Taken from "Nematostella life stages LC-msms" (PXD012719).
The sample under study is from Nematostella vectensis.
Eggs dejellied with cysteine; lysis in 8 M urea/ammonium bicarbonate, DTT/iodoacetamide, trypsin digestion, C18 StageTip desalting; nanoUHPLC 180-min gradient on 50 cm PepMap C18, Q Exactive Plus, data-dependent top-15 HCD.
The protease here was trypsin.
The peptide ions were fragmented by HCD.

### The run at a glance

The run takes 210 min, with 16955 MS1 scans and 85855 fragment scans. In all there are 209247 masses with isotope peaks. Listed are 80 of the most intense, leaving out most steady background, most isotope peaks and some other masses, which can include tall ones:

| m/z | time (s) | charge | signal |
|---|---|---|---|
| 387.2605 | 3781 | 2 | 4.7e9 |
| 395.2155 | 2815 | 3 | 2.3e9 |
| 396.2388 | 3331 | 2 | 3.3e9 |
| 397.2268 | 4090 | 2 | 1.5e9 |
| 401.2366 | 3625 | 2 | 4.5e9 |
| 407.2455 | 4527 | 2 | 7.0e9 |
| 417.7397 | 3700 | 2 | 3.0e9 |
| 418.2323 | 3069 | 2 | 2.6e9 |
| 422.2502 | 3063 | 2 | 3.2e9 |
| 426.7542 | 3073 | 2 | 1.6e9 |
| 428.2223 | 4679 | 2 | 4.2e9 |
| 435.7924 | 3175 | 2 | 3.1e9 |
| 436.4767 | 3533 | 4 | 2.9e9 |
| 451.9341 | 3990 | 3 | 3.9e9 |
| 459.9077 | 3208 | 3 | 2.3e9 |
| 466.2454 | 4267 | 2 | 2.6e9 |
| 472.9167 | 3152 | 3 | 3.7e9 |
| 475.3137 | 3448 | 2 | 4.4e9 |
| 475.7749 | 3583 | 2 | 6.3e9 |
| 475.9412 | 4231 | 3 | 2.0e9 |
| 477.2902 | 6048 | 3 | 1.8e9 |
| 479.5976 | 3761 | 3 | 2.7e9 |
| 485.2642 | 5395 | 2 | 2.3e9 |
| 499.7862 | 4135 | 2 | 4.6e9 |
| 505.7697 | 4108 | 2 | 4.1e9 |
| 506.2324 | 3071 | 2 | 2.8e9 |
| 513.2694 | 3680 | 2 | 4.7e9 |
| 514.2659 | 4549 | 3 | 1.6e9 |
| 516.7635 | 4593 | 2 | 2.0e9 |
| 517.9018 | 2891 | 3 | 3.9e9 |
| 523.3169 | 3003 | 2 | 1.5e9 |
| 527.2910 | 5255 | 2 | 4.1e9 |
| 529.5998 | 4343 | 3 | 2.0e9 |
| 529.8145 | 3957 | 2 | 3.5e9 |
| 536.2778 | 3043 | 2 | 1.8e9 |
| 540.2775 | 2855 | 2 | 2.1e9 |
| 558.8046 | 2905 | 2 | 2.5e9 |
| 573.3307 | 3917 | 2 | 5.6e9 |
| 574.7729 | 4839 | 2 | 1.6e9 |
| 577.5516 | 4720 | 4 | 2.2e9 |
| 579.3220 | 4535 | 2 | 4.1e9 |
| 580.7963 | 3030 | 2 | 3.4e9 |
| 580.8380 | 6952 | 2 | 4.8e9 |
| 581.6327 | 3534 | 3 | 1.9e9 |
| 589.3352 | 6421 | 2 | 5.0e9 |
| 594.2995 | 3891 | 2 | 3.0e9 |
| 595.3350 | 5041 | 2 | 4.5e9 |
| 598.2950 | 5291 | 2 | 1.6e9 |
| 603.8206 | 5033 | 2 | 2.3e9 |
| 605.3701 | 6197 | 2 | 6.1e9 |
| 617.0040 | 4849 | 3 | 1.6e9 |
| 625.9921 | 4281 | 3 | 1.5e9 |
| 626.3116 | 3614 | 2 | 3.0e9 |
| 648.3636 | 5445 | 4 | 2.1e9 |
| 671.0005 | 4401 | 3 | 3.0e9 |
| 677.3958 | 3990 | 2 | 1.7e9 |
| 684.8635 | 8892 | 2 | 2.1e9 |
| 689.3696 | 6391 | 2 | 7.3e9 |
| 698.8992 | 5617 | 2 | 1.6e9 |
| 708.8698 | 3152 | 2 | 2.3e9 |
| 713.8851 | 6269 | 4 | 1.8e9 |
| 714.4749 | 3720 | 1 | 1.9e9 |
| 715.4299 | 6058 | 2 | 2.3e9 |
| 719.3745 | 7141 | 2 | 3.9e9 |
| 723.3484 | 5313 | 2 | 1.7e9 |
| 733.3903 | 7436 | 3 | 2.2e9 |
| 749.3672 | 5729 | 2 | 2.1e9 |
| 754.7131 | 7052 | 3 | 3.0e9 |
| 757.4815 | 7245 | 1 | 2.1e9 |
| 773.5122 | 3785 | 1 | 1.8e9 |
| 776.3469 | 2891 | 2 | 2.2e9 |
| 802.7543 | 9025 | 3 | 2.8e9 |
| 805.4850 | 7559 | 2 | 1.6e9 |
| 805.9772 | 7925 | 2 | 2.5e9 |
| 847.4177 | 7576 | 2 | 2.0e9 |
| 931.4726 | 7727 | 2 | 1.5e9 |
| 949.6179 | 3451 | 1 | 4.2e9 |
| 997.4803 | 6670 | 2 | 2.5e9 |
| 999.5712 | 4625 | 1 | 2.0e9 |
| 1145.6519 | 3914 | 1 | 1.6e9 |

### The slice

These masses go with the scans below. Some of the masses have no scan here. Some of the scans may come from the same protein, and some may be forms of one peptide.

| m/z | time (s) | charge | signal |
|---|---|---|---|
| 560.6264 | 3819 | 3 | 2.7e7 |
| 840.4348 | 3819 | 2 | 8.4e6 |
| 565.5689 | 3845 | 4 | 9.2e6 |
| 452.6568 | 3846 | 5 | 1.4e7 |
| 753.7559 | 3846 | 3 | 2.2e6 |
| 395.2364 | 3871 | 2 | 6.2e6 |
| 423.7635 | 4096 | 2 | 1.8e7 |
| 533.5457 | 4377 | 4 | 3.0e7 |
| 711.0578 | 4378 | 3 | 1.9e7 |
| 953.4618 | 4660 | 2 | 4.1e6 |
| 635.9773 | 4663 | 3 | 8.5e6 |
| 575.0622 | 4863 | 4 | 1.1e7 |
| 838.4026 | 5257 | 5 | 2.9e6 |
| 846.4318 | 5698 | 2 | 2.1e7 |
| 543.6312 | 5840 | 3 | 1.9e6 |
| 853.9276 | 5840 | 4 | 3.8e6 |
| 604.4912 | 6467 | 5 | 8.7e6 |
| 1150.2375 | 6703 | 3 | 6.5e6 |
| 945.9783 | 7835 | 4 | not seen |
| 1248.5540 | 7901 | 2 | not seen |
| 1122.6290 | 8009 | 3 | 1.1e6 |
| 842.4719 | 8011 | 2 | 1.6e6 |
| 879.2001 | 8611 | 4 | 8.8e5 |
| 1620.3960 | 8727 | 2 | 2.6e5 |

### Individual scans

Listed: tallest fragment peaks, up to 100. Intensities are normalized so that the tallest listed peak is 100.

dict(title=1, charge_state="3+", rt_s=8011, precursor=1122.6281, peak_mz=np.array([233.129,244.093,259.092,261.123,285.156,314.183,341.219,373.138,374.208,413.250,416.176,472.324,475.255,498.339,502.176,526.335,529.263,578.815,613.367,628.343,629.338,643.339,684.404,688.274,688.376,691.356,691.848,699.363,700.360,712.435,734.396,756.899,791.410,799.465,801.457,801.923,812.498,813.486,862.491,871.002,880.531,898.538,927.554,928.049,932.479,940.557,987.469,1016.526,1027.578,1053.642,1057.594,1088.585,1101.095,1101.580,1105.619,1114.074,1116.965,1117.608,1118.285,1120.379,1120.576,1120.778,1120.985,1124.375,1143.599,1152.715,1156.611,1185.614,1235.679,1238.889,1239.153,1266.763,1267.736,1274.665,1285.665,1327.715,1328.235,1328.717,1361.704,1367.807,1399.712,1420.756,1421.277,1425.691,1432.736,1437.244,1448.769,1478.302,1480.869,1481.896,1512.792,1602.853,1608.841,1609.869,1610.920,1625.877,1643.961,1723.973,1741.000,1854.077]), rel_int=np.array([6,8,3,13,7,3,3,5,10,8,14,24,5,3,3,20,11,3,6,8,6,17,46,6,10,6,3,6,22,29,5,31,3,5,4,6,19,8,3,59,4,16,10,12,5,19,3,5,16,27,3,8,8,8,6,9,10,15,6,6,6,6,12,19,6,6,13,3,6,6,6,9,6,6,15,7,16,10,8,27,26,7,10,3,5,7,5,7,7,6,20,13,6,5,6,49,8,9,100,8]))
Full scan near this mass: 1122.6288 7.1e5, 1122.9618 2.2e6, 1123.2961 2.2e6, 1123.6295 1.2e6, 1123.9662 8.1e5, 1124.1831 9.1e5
Interpreted peaks: 233.129 (int. PY-CO), 244.093 (int. EN), 259.092 (int. EE), 261.123 (int. PY), 285.156 (int. GQV), 314.183 (b3), 341.219 (int. QVL), 373.138 (int. EEN), 374.208 (int. IPY), 413.250 (b4), 472.324 (y4), 475.255 (int. PYIT), 498.339 (a5), 502.176 (int. EEEN), 526.335 (b5), 578.815 (b11++), 613.367 (b6), 643.339 (b12++), 684.404 (y6), 691.356 (b13-H2O++), 691.848 (b13-NH3++), 700.360 (b13++), 712.435 (b7), 756.899 (b14++), 799.465 (b8), 812.498 (y7), 862.491 (y15-NH3++), 871.002 (y15++), 880.531 (b9-H2O), 898.538 (b9), 927.554 (y16++), 928.049 (y16++ 13C), 940.557 (y8), 1027.578 (b10), 1053.642 (y9), 1105.619 (y19++), 1116.965 (p-NH3+++), 1152.715 (y10), 1156.611 (b11), 1266.763 (y11), 1285.665 (b12), 1327.715 (y23++), 1367.807 (y12), 1399.712 (b13), 1420.756 (y25++), 1480.869 (y13), 1512.792 (b14), 1608.841 (b15-NH3), 1625.877 (b15), 1643.961 (y14), 1723.973 (y15-NH3), 1741.000 (y15), 1854.077 (y16)
Peptide matches:
1) KGQVLSVSVEEENIIPYITNVLQKPDLALR [0.99]
Source protein: Clathrin heavy chain (NEMVEDRAFT_v1g163153, A7RVC0)

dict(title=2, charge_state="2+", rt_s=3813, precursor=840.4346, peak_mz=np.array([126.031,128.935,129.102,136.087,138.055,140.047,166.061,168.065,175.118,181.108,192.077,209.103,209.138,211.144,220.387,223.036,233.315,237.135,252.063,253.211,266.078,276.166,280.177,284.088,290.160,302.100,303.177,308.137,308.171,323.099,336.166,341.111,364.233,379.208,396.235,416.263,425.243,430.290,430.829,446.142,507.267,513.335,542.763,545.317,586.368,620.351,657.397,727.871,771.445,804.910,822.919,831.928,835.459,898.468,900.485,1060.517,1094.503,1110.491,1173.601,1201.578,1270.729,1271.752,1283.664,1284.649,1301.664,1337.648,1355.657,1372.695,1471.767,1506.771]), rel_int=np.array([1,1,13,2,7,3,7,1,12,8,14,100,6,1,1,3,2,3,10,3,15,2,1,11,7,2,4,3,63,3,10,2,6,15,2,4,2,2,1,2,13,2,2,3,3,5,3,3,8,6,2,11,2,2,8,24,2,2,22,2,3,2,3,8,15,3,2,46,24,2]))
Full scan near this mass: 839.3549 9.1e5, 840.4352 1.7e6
Interpreted peaks: 175.118 (y1), 181.108 (a2), 209.103 (b2), 209.138 (int. HV-CO), 237.135 (int. HV), 280.177 (a3), 290.160 (b3-H2O), 303.177 (y2), 308.171 (b3), 379.208 (b4), 416.263 (y3), 507.267 (b5), 586.368 (y5), 620.351 (b6), 657.397 (y6), 727.871 (y13-NH3++), 771.445 (y7), 804.910 (y14++), 831.928 (p-NH3++), 900.485 (y8), 1060.517 (y9), 1094.503 (b10), 1173.601 (y10), 1283.664 (y11-H2O), 1284.649 (y11-NH3), 1301.664 (y11), 1355.657 (y12-NH3), 1372.695 (y12), 1471.767 (y13)
Peptide matches:
1) AHVAQLC(+57.02)ENAGLLQR [0.99]
Source protein: Clathrin heavy chain (NEMVEDRAFT_v1g163153, A7RVC0)

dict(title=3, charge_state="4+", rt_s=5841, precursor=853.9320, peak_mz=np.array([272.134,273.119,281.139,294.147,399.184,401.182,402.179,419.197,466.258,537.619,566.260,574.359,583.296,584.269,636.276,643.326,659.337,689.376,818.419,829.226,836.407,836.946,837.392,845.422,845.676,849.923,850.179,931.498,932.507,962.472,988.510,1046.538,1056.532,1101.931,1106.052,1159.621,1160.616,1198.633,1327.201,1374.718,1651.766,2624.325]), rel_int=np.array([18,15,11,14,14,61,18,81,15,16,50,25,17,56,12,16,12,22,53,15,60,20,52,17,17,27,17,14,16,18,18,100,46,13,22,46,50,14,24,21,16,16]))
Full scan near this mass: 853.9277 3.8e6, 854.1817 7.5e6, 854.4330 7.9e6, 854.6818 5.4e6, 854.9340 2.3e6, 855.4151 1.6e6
Interpreted peaks: 273.119 (int. SNA), 399.184 (b4-NH3), 466.258 (y8++), 574.359 (y5), 584.269 (b6-NH3), 689.376 (y6), 818.419 (y7), 931.498 (y8), 932.507 (y8 13C), 1046.538 (y9), 1056.532 (y19++), 1106.052 (y20++), 1159.621 (y10), 1160.616 (y10 13C), 1374.718 (y12)
Peptide matches:
1) QTVSNAC(+57.02)GTVAIVHSIANNTSQLDLEDGELKK [0.90]
Source protein: Ubiquitin carboxyl-terminal hydrolase (NEMVEDRAFT_v1g107252, A7S784)

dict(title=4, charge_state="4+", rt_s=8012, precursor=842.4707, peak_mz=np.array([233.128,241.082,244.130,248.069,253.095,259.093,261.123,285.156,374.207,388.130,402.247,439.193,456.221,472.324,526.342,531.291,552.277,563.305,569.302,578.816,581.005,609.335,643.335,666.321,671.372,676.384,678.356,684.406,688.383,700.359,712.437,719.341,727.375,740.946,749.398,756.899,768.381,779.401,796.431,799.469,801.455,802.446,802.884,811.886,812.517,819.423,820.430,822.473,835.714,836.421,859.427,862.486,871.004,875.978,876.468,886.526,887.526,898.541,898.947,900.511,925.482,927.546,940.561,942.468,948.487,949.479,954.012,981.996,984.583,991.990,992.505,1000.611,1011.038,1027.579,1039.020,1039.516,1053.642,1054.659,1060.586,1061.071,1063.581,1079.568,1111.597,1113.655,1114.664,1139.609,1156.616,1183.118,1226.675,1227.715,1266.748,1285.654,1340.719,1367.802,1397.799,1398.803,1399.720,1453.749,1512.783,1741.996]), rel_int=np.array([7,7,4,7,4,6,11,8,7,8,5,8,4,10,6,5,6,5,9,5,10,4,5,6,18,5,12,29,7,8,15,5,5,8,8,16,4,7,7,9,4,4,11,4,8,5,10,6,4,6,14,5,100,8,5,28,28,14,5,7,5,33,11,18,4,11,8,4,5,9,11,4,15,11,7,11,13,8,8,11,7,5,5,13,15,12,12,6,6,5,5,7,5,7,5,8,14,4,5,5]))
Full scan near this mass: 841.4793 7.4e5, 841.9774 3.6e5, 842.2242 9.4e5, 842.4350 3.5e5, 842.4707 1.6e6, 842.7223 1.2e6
Interpreted peaks: 285.156 (int. GQV), 374.207 (int. IPY), 472.324 (y4), 526.342 (b5), 578.816 (b11++), 581.005 (y15+++), 643.335 (b12++), 684.406 (y6), 700.359 (b13++), 712.437 (b7), 740.946 (y13++), 756.899 (b14++), 799.469 (b8), 822.473 (y14++), 862.486 (y15-NH3++), 871.004 (y15++), 898.541 (b9), 927.546 (y16++), 940.561 (y8), 1027.579 (b10), 1053.642 (y9), 1139.609 (b11-NH3), 1156.616 (b11), 1266.748 (y11), 1285.654 (b12), 1367.802 (y12), 1399.720 (b13), 1512.783 (b14)
Peptide matches:
1) KGQVLSVSVEEENIIPYITNVLQKPDLALR picked at isotope +1 [0.99]
Source protein: Clathrin heavy chain (NEMVEDRAFT_v1g163153, A7RVC0)

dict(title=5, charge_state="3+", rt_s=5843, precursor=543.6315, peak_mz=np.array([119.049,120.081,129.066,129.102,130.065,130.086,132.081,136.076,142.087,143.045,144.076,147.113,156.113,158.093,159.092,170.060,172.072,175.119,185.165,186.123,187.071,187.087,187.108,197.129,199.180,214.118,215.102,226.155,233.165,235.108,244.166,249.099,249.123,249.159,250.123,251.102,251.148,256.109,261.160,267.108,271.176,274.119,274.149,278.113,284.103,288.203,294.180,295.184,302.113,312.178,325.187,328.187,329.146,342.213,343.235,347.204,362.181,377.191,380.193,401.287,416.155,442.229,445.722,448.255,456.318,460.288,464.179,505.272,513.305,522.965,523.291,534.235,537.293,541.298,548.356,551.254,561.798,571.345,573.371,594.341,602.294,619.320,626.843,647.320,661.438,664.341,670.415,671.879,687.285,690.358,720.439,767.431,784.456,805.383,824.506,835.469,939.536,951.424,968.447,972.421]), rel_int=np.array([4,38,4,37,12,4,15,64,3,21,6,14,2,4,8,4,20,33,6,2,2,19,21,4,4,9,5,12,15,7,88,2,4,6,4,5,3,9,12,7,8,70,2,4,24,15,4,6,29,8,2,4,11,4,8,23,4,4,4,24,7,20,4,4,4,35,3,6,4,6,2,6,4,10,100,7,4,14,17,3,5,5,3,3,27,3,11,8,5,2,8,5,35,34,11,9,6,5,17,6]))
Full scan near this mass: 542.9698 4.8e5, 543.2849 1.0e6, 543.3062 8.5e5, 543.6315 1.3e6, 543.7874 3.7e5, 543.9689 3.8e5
Interpreted peaks: 120.081 (F immonium), 136.076 (Y immonium), 158.093 (y1-NH3), 175.119 (y1), 271.176 (y2-NH3), 288.203 (y2), 325.187 (b3-NH3), 342.213 (b3), 401.287 (y3), 464.179 (int. YNAD), 505.272 (b4), 548.356 (y4), 602.294 (b5-NH3), 619.320 (b5), 661.438 (y5), 690.358 (b6), 805.383 (b7), 824.506 (y6), 939.536 (y7), 951.424 (b8-NH3), 968.447 (b8)
Peptide matches:
1) KVNYNADYIFLLR [0.99]
Source protein: Clathrin heavy chain (NEMVEDRAFT_v1g163153, A7RVC0)
Likely co-fragmented peptide: DWNVDLVPK, 2+, precursor 543.29. Ions: 147.113 (y1), 244.166 (y2), 302.113 (b2), 343.235 (y3), 416.155 (b3), 456.318 (y4), 571.345 (y5), 670.415 (y6), 784.456 (y7)

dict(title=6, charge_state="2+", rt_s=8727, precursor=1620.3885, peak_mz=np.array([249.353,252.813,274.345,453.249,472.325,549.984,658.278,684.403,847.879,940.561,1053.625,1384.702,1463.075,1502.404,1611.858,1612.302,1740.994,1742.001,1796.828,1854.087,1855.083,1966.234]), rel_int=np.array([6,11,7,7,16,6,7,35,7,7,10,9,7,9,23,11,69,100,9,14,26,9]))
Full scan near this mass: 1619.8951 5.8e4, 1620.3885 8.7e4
Interpreted peaks: 472.325 (y4), 684.403 (y6), 940.561 (y8), 1053.625 (y9), 1384.702 (b13), 1740.994 (y15), 1742.001 (y15 13C), 1854.087 (y16), 1855.083 (y16 13C)
Peptide matches:
1) GQVLSVSVEEENIIPYITNVLQKPDLALR picked at isotope +2 [0.55]
2) anything else [0.45]
Source protein: Clathrin heavy chain (NEMVEDRAFT_v1g163153, A7RVC0), if the peptide is right

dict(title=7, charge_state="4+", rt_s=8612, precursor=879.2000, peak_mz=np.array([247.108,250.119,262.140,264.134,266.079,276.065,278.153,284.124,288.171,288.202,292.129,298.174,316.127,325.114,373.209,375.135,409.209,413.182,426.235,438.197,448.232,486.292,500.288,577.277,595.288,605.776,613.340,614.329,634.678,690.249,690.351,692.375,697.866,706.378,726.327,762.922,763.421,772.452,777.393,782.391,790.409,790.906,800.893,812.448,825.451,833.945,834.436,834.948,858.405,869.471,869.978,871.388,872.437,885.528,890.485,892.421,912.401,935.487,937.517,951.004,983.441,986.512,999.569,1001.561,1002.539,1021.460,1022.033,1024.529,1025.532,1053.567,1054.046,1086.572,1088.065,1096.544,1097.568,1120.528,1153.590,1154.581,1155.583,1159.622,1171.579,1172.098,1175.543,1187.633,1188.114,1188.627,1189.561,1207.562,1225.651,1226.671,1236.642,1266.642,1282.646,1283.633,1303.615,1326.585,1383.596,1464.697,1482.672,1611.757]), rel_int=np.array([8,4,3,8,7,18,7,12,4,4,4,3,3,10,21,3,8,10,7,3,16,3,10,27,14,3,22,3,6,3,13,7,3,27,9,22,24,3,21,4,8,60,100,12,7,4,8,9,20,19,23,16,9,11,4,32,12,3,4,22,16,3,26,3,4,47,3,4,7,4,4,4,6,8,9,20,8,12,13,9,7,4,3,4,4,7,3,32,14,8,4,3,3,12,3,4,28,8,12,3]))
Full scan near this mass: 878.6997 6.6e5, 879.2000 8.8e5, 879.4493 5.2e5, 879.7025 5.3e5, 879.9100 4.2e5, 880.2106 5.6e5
Interpreted peaks: 288.202 (y2), 292.129 (int. FGS), 413.182 (int. PEW), 438.197 (y7-NH3++), 448.232 (y3), 500.288 (b9++), 577.277 (y4), 595.288 (y10-H2O++), 613.340 (b11++), 690.351 (y5), 697.866 (b12-NH3++), 706.378 (b12++), 762.922 (b13++), 763.421 (b13++ 13C), 772.452 (b7), 777.393 (y6), 812.448 (b14++), 869.471 (b15++), 869.978 (b15++ 13C), 885.528 (b8), 892.421 (y7), 951.004 (b16++), 999.569 (b9), 1021.460 (y8), 1024.529 (b17++), 1088.065 (b19-NH3++), 1120.528 (y9), 1187.633 (b21-H2O++), 1188.114 (b21-NH3++), 1189.561 (y10-H2O), 1207.562 (y10), 1225.651 (b11), 1303.615 (y11-NH3), 1464.697 (y13), 1611.757 (y14)
Peptide matches:
1) AIVHTHLLNPEWLVNYFGSLSVEDSLEC(+57.02)LR picked at isotope +2 [0.99]
Source protein: Clathrin heavy chain (NEMVEDRAFT_v1g163153, A7RVC0)

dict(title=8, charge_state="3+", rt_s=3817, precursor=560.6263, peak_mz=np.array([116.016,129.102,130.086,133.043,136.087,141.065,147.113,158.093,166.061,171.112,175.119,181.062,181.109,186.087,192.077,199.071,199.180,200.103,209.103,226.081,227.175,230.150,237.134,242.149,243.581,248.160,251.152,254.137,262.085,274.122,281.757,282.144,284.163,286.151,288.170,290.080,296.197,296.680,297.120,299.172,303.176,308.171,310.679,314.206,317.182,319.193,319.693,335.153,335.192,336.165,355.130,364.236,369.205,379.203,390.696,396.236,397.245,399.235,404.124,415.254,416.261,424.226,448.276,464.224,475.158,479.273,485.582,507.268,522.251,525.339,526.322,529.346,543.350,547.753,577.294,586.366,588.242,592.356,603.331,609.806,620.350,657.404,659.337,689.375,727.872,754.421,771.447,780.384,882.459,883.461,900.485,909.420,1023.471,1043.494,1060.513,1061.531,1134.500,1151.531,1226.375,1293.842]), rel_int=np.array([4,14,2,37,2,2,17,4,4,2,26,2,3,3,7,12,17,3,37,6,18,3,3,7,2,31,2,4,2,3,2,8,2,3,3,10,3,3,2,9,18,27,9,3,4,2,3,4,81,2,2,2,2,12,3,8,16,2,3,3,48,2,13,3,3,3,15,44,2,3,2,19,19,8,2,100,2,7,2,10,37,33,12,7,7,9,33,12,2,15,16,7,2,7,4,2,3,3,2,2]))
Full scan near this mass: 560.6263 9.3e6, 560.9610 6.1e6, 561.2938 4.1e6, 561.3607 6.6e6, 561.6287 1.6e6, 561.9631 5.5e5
The same neutral mass as scan 2, in a different charge state and at about the same time. Shared peaks include scan 2's y1, y2, y3, y5, y6, y7, y8 and y9.
Interpreted peaks: 133.043 (C(cam) immonium), 158.093 (y1-NH3), 171.112 (int. VA), 175.119 (y1), 181.109 (a2), 186.087 (int. NA), 199.180 (int. LL-CO), 200.103 (int. AQ), 209.103 (b2), 227.175 (int. LL), 237.134 (int. HV), 242.149 (int. QL), 254.137 (b5++), 262.085 (int. C(+57.02)E-CO), 274.122 (int. LC(+57.02)), 286.151 (y2-NH3), 290.080 (int. C(+57.02)E), 299.172 (int. VAQ), 303.176 (y2), 308.171 (b3), 310.679 (b6++), 390.696 (b7++), 399.235 (y3-NH3), 404.124 (int. C(+57.02)EN), 416.261 (y3), 475.158 (int. C(+57.02)ENA), 479.273 (a5), 507.268 (b5), 522.251 (y9-NH3++), 529.346 (y4), 547.753 (b10++), 586.366 (y5), 592.356 (a6), 603.331 (b6-NH3), 620.350 (b6), 657.404 (y6), 727.872 (y13-NH3++), 754.421 (y7-NH3), 771.447 (y7), 780.384 (b7), 883.461 (y8-NH3), 900.485 (y8), 909.420 (b8), 1023.471 (b9), 1043.494 (y9-NH3), 1060.513 (y9), 1134.500 (b11-NH3), 1151.531 (b11)
Peptide matches:
1) AHVAQLC(+57.02)ENAGLLQR [0.99]
Source protein: Clathrin heavy chain (NEMVEDRAFT_v1g163153, A7RVC0)

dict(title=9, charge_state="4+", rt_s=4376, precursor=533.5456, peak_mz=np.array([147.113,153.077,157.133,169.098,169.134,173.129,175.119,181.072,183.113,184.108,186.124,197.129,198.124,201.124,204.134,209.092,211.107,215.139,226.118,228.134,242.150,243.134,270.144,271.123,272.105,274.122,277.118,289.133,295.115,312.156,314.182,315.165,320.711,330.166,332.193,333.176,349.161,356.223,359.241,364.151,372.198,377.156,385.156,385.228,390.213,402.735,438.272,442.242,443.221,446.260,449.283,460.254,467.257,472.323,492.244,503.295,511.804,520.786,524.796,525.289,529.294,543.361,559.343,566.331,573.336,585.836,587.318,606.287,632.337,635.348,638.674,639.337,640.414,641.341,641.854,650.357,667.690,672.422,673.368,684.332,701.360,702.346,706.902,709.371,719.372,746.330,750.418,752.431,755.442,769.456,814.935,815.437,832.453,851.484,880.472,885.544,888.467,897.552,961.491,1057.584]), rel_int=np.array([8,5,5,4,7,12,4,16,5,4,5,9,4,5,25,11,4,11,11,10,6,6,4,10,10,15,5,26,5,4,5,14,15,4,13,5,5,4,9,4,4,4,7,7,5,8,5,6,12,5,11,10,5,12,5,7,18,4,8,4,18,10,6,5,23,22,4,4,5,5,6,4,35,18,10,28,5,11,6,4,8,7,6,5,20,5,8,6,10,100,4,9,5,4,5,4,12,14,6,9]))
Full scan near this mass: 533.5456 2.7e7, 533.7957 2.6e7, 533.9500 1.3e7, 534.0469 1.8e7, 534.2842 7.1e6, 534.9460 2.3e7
Interpreted peaks: 147.113 (y1), 169.134 (int. PV-CO), 173.129 (int. SL-CO), 183.113 (int. SL-H2O), 186.124 (y2-H2O), 197.129 (int. PV), 201.124 (int. SL), 204.134 (y2), 211.107 (b2-NH3), 215.139 (int. LE-CO), 228.134 (b2), 242.150 (int. LQ), 243.134 (int. LE), 274.122 (int. LC(+57.02)), 277.118 (int. FE), 289.133 (int. C(+57.02)K), 312.156 (int. ESL-H2O), 314.182 (y3-H2O), 315.165 (y3-NH3), 330.166 (int. ESL), 332.193 (y3), 356.223 (b3), 364.151 (int. FES), 385.228 (y7++), 390.213 (int. NKF), 438.272 (int. PVLQ), 442.242 (y4-H2O), 443.221 (y4-NH3), 449.283 (y8++), 460.254 (y4), 492.244 (int. KFES), 503.295 (b4), 520.786 (y9-NH3++), 529.294 (y9++), 566.331 (int. PVLQQ), 573.336 (y5), 585.836 (y10++), 632.337 (b5), 635.348 (y16+++), 641.854 (y11-NH3++), 650.357 (y11++), 673.368 (y17+++), 701.360 (b6-H2O), 702.346 (b6-NH3), 706.902 (y12++), 719.372 (b6), 750.418 (y13++), 752.431 (y7-NH3), 769.456 (y7), 814.935 (y14++), 815.437 (b7-NH3), 832.453 (b7), 888.467 (y15++), 897.552 (y8), 961.491 (b8), 1057.584 (y9)
Peptide matches:
1) LNKFESLELC(+57.02)KPVLQQGK [0.99]
Source protein: Clathrin heavy chain (NEMVEDRAFT_v1g163153, A7RVC0)
Likely co-fragmented peptide: STVQTNDVDPAIIAR, 3+, precursor 533.95. Ions: 175.119 (y1), 359.241 (y3), 472.323 (y4), 543.361 (y5), 640.414 (y6), 746.330 (b7), 755.442 (y7)

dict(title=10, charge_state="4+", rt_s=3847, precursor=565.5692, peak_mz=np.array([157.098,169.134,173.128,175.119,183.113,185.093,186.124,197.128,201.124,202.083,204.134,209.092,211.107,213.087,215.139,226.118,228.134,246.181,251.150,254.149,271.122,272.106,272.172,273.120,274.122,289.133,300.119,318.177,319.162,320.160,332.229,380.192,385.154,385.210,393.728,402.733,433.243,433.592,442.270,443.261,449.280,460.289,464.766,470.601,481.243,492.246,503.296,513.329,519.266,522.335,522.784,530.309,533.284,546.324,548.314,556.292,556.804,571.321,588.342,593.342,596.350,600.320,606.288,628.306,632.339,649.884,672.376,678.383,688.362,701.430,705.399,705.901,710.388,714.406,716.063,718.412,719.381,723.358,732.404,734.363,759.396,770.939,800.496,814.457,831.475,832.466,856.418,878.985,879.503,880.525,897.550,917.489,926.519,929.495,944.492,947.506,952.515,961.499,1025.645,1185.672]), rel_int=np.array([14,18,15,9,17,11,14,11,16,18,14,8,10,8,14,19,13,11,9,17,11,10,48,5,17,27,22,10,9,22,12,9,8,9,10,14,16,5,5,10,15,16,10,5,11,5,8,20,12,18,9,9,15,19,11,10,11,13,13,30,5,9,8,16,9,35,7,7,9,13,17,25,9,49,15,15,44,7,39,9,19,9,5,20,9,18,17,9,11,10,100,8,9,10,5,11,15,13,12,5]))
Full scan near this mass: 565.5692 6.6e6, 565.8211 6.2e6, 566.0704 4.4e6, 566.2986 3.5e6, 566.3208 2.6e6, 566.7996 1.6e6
Compared with scan 9, this peptide measures about 128.09 Da heavier. Shared peaks include scan 9's b2, b4, b5 and b8. Moved by the same mass: scan 9's y2 to 332.229 (y3 here), y3 to 460.289 (y4 here), y4 to 588.342 (y5 here), y5 to 701.430 (y6 here), y7 to 897.550 (y8 here).
Interpreted peaks: 211.107 (b2-NH3), 228.134 (b2), 332.229 (y3), 433.592 (y11+++), 443.261 (y4-NH3), 449.280 (y8++), 460.289 (y4), 492.246 (int. KFES), 503.296 (b4), 513.329 (y9++), 571.321 (y5-NH3), 588.342 (y5), 593.342 (y10++), 632.339 (b5), 649.884 (y11++), 701.430 (y6), 705.399 (y12-H2O++), 705.901 (y12-H2O++ 13C), 714.406 (y12++), 716.063 (y18+++), 770.939 (y13++), 800.496 (y7), 814.457 (y14++), 878.985 (y15++), 880.525 (y8-NH3), 897.550 (y8), 952.515 (y16++), 961.499 (b8), 1025.645 (y9), 1185.672 (y10)
Peptide matches:
1) LNKFESLELC(+57.02)KPVLQQGKK [0.98]
Source protein: Clathrin heavy chain (NEMVEDRAFT_v1g163153, A7RVC0)
Likely co-fragmented peptide: SGGADIFYNGK, 2+, precursor 564.77. Ions: 202.083 (b3), 204.134 (y2), 273.120 (b4), 318.177 (y3), 481.243 (y4), 628.306 (y5), 856.418 (y7)

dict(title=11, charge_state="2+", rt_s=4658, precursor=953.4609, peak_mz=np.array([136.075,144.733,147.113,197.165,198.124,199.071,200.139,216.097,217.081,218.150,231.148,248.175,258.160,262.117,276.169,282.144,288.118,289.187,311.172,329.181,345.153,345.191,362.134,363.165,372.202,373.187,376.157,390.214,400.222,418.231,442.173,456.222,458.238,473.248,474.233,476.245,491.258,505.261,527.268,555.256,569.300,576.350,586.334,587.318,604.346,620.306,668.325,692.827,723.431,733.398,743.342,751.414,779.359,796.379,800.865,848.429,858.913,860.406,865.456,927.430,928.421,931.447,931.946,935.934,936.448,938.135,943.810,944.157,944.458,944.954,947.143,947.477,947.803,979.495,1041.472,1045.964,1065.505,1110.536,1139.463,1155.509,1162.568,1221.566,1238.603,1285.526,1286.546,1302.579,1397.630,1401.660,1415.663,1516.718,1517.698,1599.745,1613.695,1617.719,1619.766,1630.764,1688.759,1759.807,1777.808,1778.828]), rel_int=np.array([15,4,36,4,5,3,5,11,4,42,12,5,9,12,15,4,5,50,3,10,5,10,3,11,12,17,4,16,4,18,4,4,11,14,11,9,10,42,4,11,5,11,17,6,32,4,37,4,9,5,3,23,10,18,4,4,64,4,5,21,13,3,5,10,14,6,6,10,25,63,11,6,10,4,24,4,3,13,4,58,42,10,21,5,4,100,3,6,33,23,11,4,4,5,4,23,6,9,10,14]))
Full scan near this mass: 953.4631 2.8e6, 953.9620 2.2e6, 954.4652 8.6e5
Interpreted peaks: 136.075 (Y immonium), 147.113 (y1), 199.071 (int. SE-H2O), 200.139 (y2-H2O), 216.097 (int. NT), 217.081 (int. SE), 218.150 (y2), 248.175 (a2), 258.160 (b2-H2O), 262.117 (int. FN), 276.169 (b2), 288.118 (int. SEA), 289.187 (y3), 311.172 (int. NTL-H2O), 329.181 (int. NTL), 345.153 (int. FNT-H2O), 363.165 (int. FNT), 372.202 (b3-H2O), 373.187 (b3-NH3), 390.214 (b3), 400.222 (y4-H2O), 418.231 (y4), 473.248 (b4-H2O), 474.233 (b4-NH3), 491.258 (b4), 505.261 (y5), 576.350 (a5), 586.334 (b5-H2O), 587.318 (b5-NH3), 604.346 (b5), 668.325 (y6), 692.827 (b11-NH3++), 733.398 (b6-H2O), 751.414 (b6), 779.359 (y7-NH3), 796.379 (y7), 800.865 (b13-NH3++), 848.429 (b7-NH3), 865.456 (b7), 927.430 (y8), 944.458 (p-H2O++), 944.954 (p-NH3++), 979.495 (b8), 1041.472 (y9), 1110.536 (b9), 1155.509 (y10), 1221.566 (b10-NH3), 1238.603 (b10), 1302.579 (y11), 1397.630 (y12-H2O), 1401.660 (b11), 1415.663 (y12), 1516.718 (y13), 1599.745 (b13-H2O), 1617.719 (b13), 1630.764 (y14), 1688.759 (b14), 1759.807 (b15), 1777.808 (y15)
Peptide matches:
1) KFNTLFNNMQYSEAAK [0.99]
Source protein: Clathrin heavy chain (NEMVEDRAFT_v1g163153, A7RVC0)

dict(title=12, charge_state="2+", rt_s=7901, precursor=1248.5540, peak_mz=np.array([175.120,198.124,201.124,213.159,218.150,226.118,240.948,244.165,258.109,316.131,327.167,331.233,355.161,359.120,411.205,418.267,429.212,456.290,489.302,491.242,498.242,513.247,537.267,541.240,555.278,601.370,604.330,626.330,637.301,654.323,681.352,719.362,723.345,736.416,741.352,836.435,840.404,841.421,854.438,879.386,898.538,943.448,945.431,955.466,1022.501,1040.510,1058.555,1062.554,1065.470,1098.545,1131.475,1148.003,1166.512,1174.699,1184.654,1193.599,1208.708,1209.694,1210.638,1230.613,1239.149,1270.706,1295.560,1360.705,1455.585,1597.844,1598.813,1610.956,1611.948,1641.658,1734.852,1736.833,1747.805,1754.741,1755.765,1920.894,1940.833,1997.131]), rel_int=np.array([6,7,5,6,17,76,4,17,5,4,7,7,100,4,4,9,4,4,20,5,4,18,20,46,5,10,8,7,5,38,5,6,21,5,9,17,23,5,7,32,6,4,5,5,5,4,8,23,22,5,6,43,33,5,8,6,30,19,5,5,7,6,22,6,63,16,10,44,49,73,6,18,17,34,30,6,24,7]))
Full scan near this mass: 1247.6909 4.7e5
Interpreted peaks: 201.124 (b2), 218.150 (y2), 331.233 (y3), 355.161 (int. PQE), 411.205 (int. EWL-H2O), 418.267 (y4), 429.212 (int. EWL), 489.302 (y5), 537.267 (b5-H2O), 541.240 (int. PQEW), 555.278 (b5), 604.330 (y6), 654.323 (int. PQEWL), 719.362 (y7), 723.345 (b6-H2O), 741.352 (b6), 836.435 (b7-H2O), 840.404 (int. PQEWLW), 854.438 (b7), 879.386 (y8), 1022.501 (b8-H2O), 1040.510 (b8), 1065.470 (y9), 1148.003 (y18++), 1166.512 (y10), 1295.560 (y11), 1455.585 (y12), 1641.658 (y13), 1754.741 (y14), 1940.833 (y15)
Peptide matches:
1) SLPQEWLWC(+57.02)ETWC(+57.02)DDASLAK picked at isotope +1 [0.99]
Source protein: Glucosyltransferase 24 catalytic domain-containing protein (NEMVEDRAFT_v1g135928, A7SWY1)

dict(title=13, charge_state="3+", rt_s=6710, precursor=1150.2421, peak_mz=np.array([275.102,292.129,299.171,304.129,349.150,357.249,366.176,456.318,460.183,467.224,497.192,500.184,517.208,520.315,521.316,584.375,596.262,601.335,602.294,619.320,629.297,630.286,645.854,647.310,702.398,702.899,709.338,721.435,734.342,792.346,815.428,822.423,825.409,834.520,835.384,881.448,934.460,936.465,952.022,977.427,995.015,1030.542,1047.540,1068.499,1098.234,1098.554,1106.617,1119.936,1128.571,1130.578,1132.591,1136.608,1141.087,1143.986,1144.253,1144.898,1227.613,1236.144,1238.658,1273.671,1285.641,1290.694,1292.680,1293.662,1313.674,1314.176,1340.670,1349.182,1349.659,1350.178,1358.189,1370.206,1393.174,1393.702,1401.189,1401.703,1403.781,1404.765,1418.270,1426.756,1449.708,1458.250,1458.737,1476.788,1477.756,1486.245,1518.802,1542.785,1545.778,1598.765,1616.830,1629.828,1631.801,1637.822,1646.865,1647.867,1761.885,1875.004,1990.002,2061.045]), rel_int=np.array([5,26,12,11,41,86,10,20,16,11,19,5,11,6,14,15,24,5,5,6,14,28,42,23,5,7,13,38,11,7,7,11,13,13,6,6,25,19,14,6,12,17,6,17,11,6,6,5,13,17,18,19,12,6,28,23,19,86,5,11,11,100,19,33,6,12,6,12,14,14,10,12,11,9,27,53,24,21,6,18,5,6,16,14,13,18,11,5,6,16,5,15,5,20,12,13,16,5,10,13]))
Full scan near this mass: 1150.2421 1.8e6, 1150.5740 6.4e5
Interpreted peaks: 292.129 (int. QY), 299.171 (int. QGL), 349.150 (b3), 357.249 (y3), 456.318 (y4), 460.183 (b4-NH3), 517.208 (b5-NH3), 584.375 (y5), 619.320 (a6), 629.297 (b6-H2O), 630.286 (b6-NH3), 645.854 (y11++), 647.310 (b6), 702.398 (y12++), 702.899 (y12++ 13C), 721.435 (y6), 734.342 (b7), 815.428 (y14-NH3++), 834.520 (y7), 881.448 (y15++), 977.427 (b9), 995.015 (y17++), 1030.542 (y18++), 1130.578 (y20++), 1227.613 (y22-NH3++), 1236.144 (y22++), 1273.671 (y11-NH3), 1290.694 (y11), 1293.662 (y23++), 1349.182 (y24-NH3++), 1401.189 (y25++), 1401.703 (y25++ 13C), 1403.781 (y12), 1477.756 (y27-NH3++), 1486.245 (y27++), 1518.802 (y13), 1629.828 (y14-NH3), 1631.801 (y29++), 1646.865 (y14), 1647.867 (y14 13C), 1761.885 (y15), 1875.004 (y16)
Peptide matches:
1) GQYQGLSQDPNSLANLDQDLPNNMIHQVPIK picked at isotope +1 [0.99]
Source protein: Glucosyltransferase 24 catalytic domain-containing protein (NEMVEDRAFT_v1g135928, A7SWY1)

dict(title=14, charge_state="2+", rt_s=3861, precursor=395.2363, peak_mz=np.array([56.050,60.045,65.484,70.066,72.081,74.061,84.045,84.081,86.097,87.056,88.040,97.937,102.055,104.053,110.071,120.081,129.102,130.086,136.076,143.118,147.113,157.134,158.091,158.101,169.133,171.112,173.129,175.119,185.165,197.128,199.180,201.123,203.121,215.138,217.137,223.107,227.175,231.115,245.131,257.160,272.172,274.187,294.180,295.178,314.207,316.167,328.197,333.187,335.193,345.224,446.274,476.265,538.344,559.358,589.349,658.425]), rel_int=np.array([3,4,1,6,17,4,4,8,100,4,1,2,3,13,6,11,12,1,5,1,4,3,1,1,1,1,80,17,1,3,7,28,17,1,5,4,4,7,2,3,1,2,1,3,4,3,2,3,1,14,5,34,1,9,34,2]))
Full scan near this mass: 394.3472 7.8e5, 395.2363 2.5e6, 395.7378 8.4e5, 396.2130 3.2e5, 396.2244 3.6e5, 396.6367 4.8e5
Interpreted peaks: 60.045 (a1), 72.081 (V immonium), 86.097 (L/I immonium), 104.053 (M immonium), 143.118 (int. AV-CO), 158.091 (y1-NH3), 171.112 (int. AV), 173.129 (a2), 175.119 (y1), 199.180 (int. LI-CO), 201.123 (b2), 217.137 (int. IM-CO), 227.175 (int. LI), 245.131 (int. IM), 257.160 (y2-NH3), 274.187 (y2), 295.178 (y5++), 314.207 (b3), 316.167 (int. IMA), 328.197 (y3-NH3), 345.224 (y3), 476.265 (y4), 589.349 (y5)
Peptide matches:
1) SLIMAVR [0.98]
Source protein: Clathrin heavy chain (NEMVEDRAFT_v1g163153, A7RVC0)

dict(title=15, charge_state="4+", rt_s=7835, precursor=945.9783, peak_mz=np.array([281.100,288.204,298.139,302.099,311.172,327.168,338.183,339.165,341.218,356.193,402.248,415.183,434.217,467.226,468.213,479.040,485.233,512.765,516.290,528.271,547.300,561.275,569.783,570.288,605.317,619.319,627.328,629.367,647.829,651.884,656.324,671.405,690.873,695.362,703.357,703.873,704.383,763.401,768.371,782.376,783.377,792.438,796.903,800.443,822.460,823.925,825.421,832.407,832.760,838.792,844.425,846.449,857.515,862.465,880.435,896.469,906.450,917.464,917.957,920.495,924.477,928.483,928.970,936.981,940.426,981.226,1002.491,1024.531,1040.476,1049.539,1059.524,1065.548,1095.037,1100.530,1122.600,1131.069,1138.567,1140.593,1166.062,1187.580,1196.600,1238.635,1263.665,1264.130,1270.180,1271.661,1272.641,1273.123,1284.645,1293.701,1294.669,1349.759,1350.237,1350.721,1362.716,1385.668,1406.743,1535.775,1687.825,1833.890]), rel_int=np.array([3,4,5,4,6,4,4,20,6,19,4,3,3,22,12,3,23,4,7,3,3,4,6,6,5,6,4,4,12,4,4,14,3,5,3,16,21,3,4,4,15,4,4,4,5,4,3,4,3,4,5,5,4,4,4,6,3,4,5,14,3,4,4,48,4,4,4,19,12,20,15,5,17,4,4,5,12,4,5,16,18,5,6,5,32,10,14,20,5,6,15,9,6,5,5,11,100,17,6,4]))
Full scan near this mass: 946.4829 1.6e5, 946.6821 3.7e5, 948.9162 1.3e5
Interpreted peaks: 356.193 (int. LQN), 434.217 (y3), 512.765 (b8++), 547.300 (y4), 561.275 (b9-NH3++), 569.783 (b9++), 570.288 (b9++ 13C), 619.319 (b10++), 647.829 (b11++), 695.362 (b12-H2O++), 704.383 (b12++), 783.377 (b6), 796.903 (b14++), 822.460 (y6), 823.925 (b15-NH3++), 880.435 (b16-H2O++), 896.469 (b7), 917.464 (y15++), 917.957 (y15++ 13C), 936.981 (b17-H2O++), 1002.491 (y17++), 1024.531 (b8), 1059.524 (y18++), 1095.037 (y19++), 1138.567 (b9), 1187.580 (y21++), 1264.130 (y23-NH3++), 1272.641 (y23++), 1294.669 (b11), 1385.668 (y11), 1535.775 (b28-NH3++), 1833.890 (y15)
Peptide matches:
1) FQEHLQLQNVGINAANIGFSTLTMESDKFIC(+57.02)VR [0.90]
Source protein: Clathrin heavy chain (NEMVEDRAFT_v1g163153, A7RVC0)

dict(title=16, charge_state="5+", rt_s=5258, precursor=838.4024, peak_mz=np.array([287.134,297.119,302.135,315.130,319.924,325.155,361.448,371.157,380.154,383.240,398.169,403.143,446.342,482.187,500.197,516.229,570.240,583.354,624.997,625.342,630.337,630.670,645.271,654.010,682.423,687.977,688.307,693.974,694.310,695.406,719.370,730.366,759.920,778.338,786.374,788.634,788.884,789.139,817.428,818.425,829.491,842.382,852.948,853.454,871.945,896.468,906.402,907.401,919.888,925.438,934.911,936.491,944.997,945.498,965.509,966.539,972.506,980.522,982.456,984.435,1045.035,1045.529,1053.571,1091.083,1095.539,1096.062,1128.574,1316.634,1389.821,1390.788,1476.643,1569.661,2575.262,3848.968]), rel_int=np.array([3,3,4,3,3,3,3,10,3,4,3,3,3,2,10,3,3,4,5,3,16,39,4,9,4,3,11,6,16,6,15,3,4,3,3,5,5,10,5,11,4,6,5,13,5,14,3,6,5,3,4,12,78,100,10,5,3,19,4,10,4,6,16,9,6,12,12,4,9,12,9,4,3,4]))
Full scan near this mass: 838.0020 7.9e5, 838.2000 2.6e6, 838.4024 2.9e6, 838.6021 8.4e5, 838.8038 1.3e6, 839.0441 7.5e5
Interpreted peaks: 287.134 (int. SAQ), 297.119 (int. QEG-H2O), 302.135 (int. TEA), 315.130 (int. QEG), 371.157 (int. PSAD), 383.240 (y3), 403.143 (int. TDEG), 500.197 (int. PSADE), 570.240 (b5-H2O), 583.354 (y5), 630.337 (y17+++), 630.670 (y17+++ 13C), 645.271 (b6), 654.010 (y18+++), 682.423 (y6), 695.406 (y12++), 759.920 (y13++), 817.428 (y14++), 829.491 (y7), 852.948 (y15++), 853.454 (y15++ 13C), 896.468 (y16++), 906.402 (b17++), 934.911 (b18++), 936.491 (y17-NH3++), 944.997 (y17++), 945.498 (y17++ 13C), 966.539 (y8), 980.522 (y18++), 1045.035 (y19++), 1045.529 (y19++ 13C), 1316.634 (y24++), 1389.821 (y12)
Peptide matches:
1) LETDEGITEAHEASAQEGQTEAPSADEPVNLHFVSIVHK picked at isotope +2 [0.85]
2) anything else [0.15]
Source protein: Ubiquitin carboxyl-terminal hydrolase (NEMVEDRAFT_v1g107252, A7S784)

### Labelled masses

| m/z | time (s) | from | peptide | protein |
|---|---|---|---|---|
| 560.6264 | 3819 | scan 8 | AHVAQLC(+57.02)ENAGLLQR | Clathrin heavy chain (A7RVC0) |
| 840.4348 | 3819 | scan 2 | AHVAQLC(+57.02)ENAGLLQR | Clathrin heavy chain (A7RVC0) |
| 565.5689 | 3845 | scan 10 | LNKFESLELC(+57.02)KPVLQQGKK | Clathrin heavy chain (A7RVC0) |
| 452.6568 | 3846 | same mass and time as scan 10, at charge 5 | LNKFESLELC(+57.02)KPVLQQGKK | Clathrin heavy chain (A7RVC0) |
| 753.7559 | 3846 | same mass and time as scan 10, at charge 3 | LNKFESLELC(+57.02)KPVLQQGKK | Clathrin heavy chain (A7RVC0) |
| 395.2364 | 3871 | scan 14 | SLIMAVR | Clathrin heavy chain (A7RVC0) |
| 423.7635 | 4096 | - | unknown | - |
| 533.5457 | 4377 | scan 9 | LNKFESLELC(+57.02)KPVLQQGK | Clathrin heavy chain (A7RVC0) |
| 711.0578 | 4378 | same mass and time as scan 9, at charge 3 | LNKFESLELC(+57.02)KPVLQQGK | Clathrin heavy chain (A7RVC0) |
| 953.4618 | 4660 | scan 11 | KFNTLFNNMQYSEAAK | Clathrin heavy chain (A7RVC0) |
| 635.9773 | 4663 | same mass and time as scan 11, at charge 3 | KFNTLFNNMQYSEAAK | Clathrin heavy chain (A7RVC0) |
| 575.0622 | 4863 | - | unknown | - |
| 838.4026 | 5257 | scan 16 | LETDEGITEAHEASAQEGQTEAPSADEPVNLHFVSIVHK picked at isotope +2 | Ubiquitin carboxyl-terminal hydrolase (A7S784) |
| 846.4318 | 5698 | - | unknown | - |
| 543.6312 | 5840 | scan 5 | KVNYNADYIFLLR | Clathrin heavy chain (A7RVC0) |
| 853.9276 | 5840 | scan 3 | QTVSNAC(+57.02)GTVAIVHSIANNTSQLDLEDGELKK | Ubiquitin carboxyl-terminal hydrolase (A7S784) |
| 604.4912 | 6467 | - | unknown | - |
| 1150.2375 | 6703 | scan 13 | GQYQGLSQDPNSLANLDQDLPNNMIHQVPIK picked at isotope +1 | Glucosyltransferase 24 catalytic domain-containing protein (A7SWY1) |
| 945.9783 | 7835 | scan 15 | FQEHLQLQNVGINAANIGFSTLTMESDKFIC(+57.02)VR | Clathrin heavy chain (A7RVC0) |
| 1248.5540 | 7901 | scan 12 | SLPQEWLWC(+57.02)ETWC(+57.02)DDASLAK picked at isotope +1 | Glucosyltransferase 24 catalytic domain-containing protein (A7SWY1) |
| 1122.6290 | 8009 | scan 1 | KGQVLSVSVEEENIIPYITNVLQKPDLALR | Clathrin heavy chain (A7RVC0) |
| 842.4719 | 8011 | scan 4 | KGQVLSVSVEEENIIPYITNVLQKPDLALR picked at isotope +1 | Clathrin heavy chain (A7RVC0) |
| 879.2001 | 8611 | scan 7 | AIVHTHLLNPEWLVNYFGSLSVEDSLEC(+57.02)LR picked at isotope +2 | Clathrin heavy chain (A7RVC0) |
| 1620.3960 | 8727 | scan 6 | GQVLSVSVEEENIIPYITNVLQKPDLALR picked at isotope +2 (uncertain) | Clathrin heavy chain (A7RVC0), if the peptide is right |

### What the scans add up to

- Scans 1, 2, 4, 5, 7, 8, 9, 10, 11, 14 and 15: 9 peptides of Clathrin heavy chain (NEMVEDRAFT_v1g163153, A7RVC0). These scans cover residues 9-41, 321-350, 367-382, 427-445, 507-519, 612-626, 640-669 and 832-838 of its 1677 residues. Scan 6 may belong here too.
- Scans 3 and 16: 2 peptides of Ubiquitin carboxyl-terminal hydrolase (NEMVEDRAFT_v1g107252, A7S784). These scans cover residues 86-117 and 134-172 of its 228 residues.
- Scans 12 and 13: 2 peptides of Glucosyltransferase 24 catalytic domain-containing protein (NEMVEDRAFT_v1g135928, A7SWY1). These scans cover residues 196-246 of its 283 residues.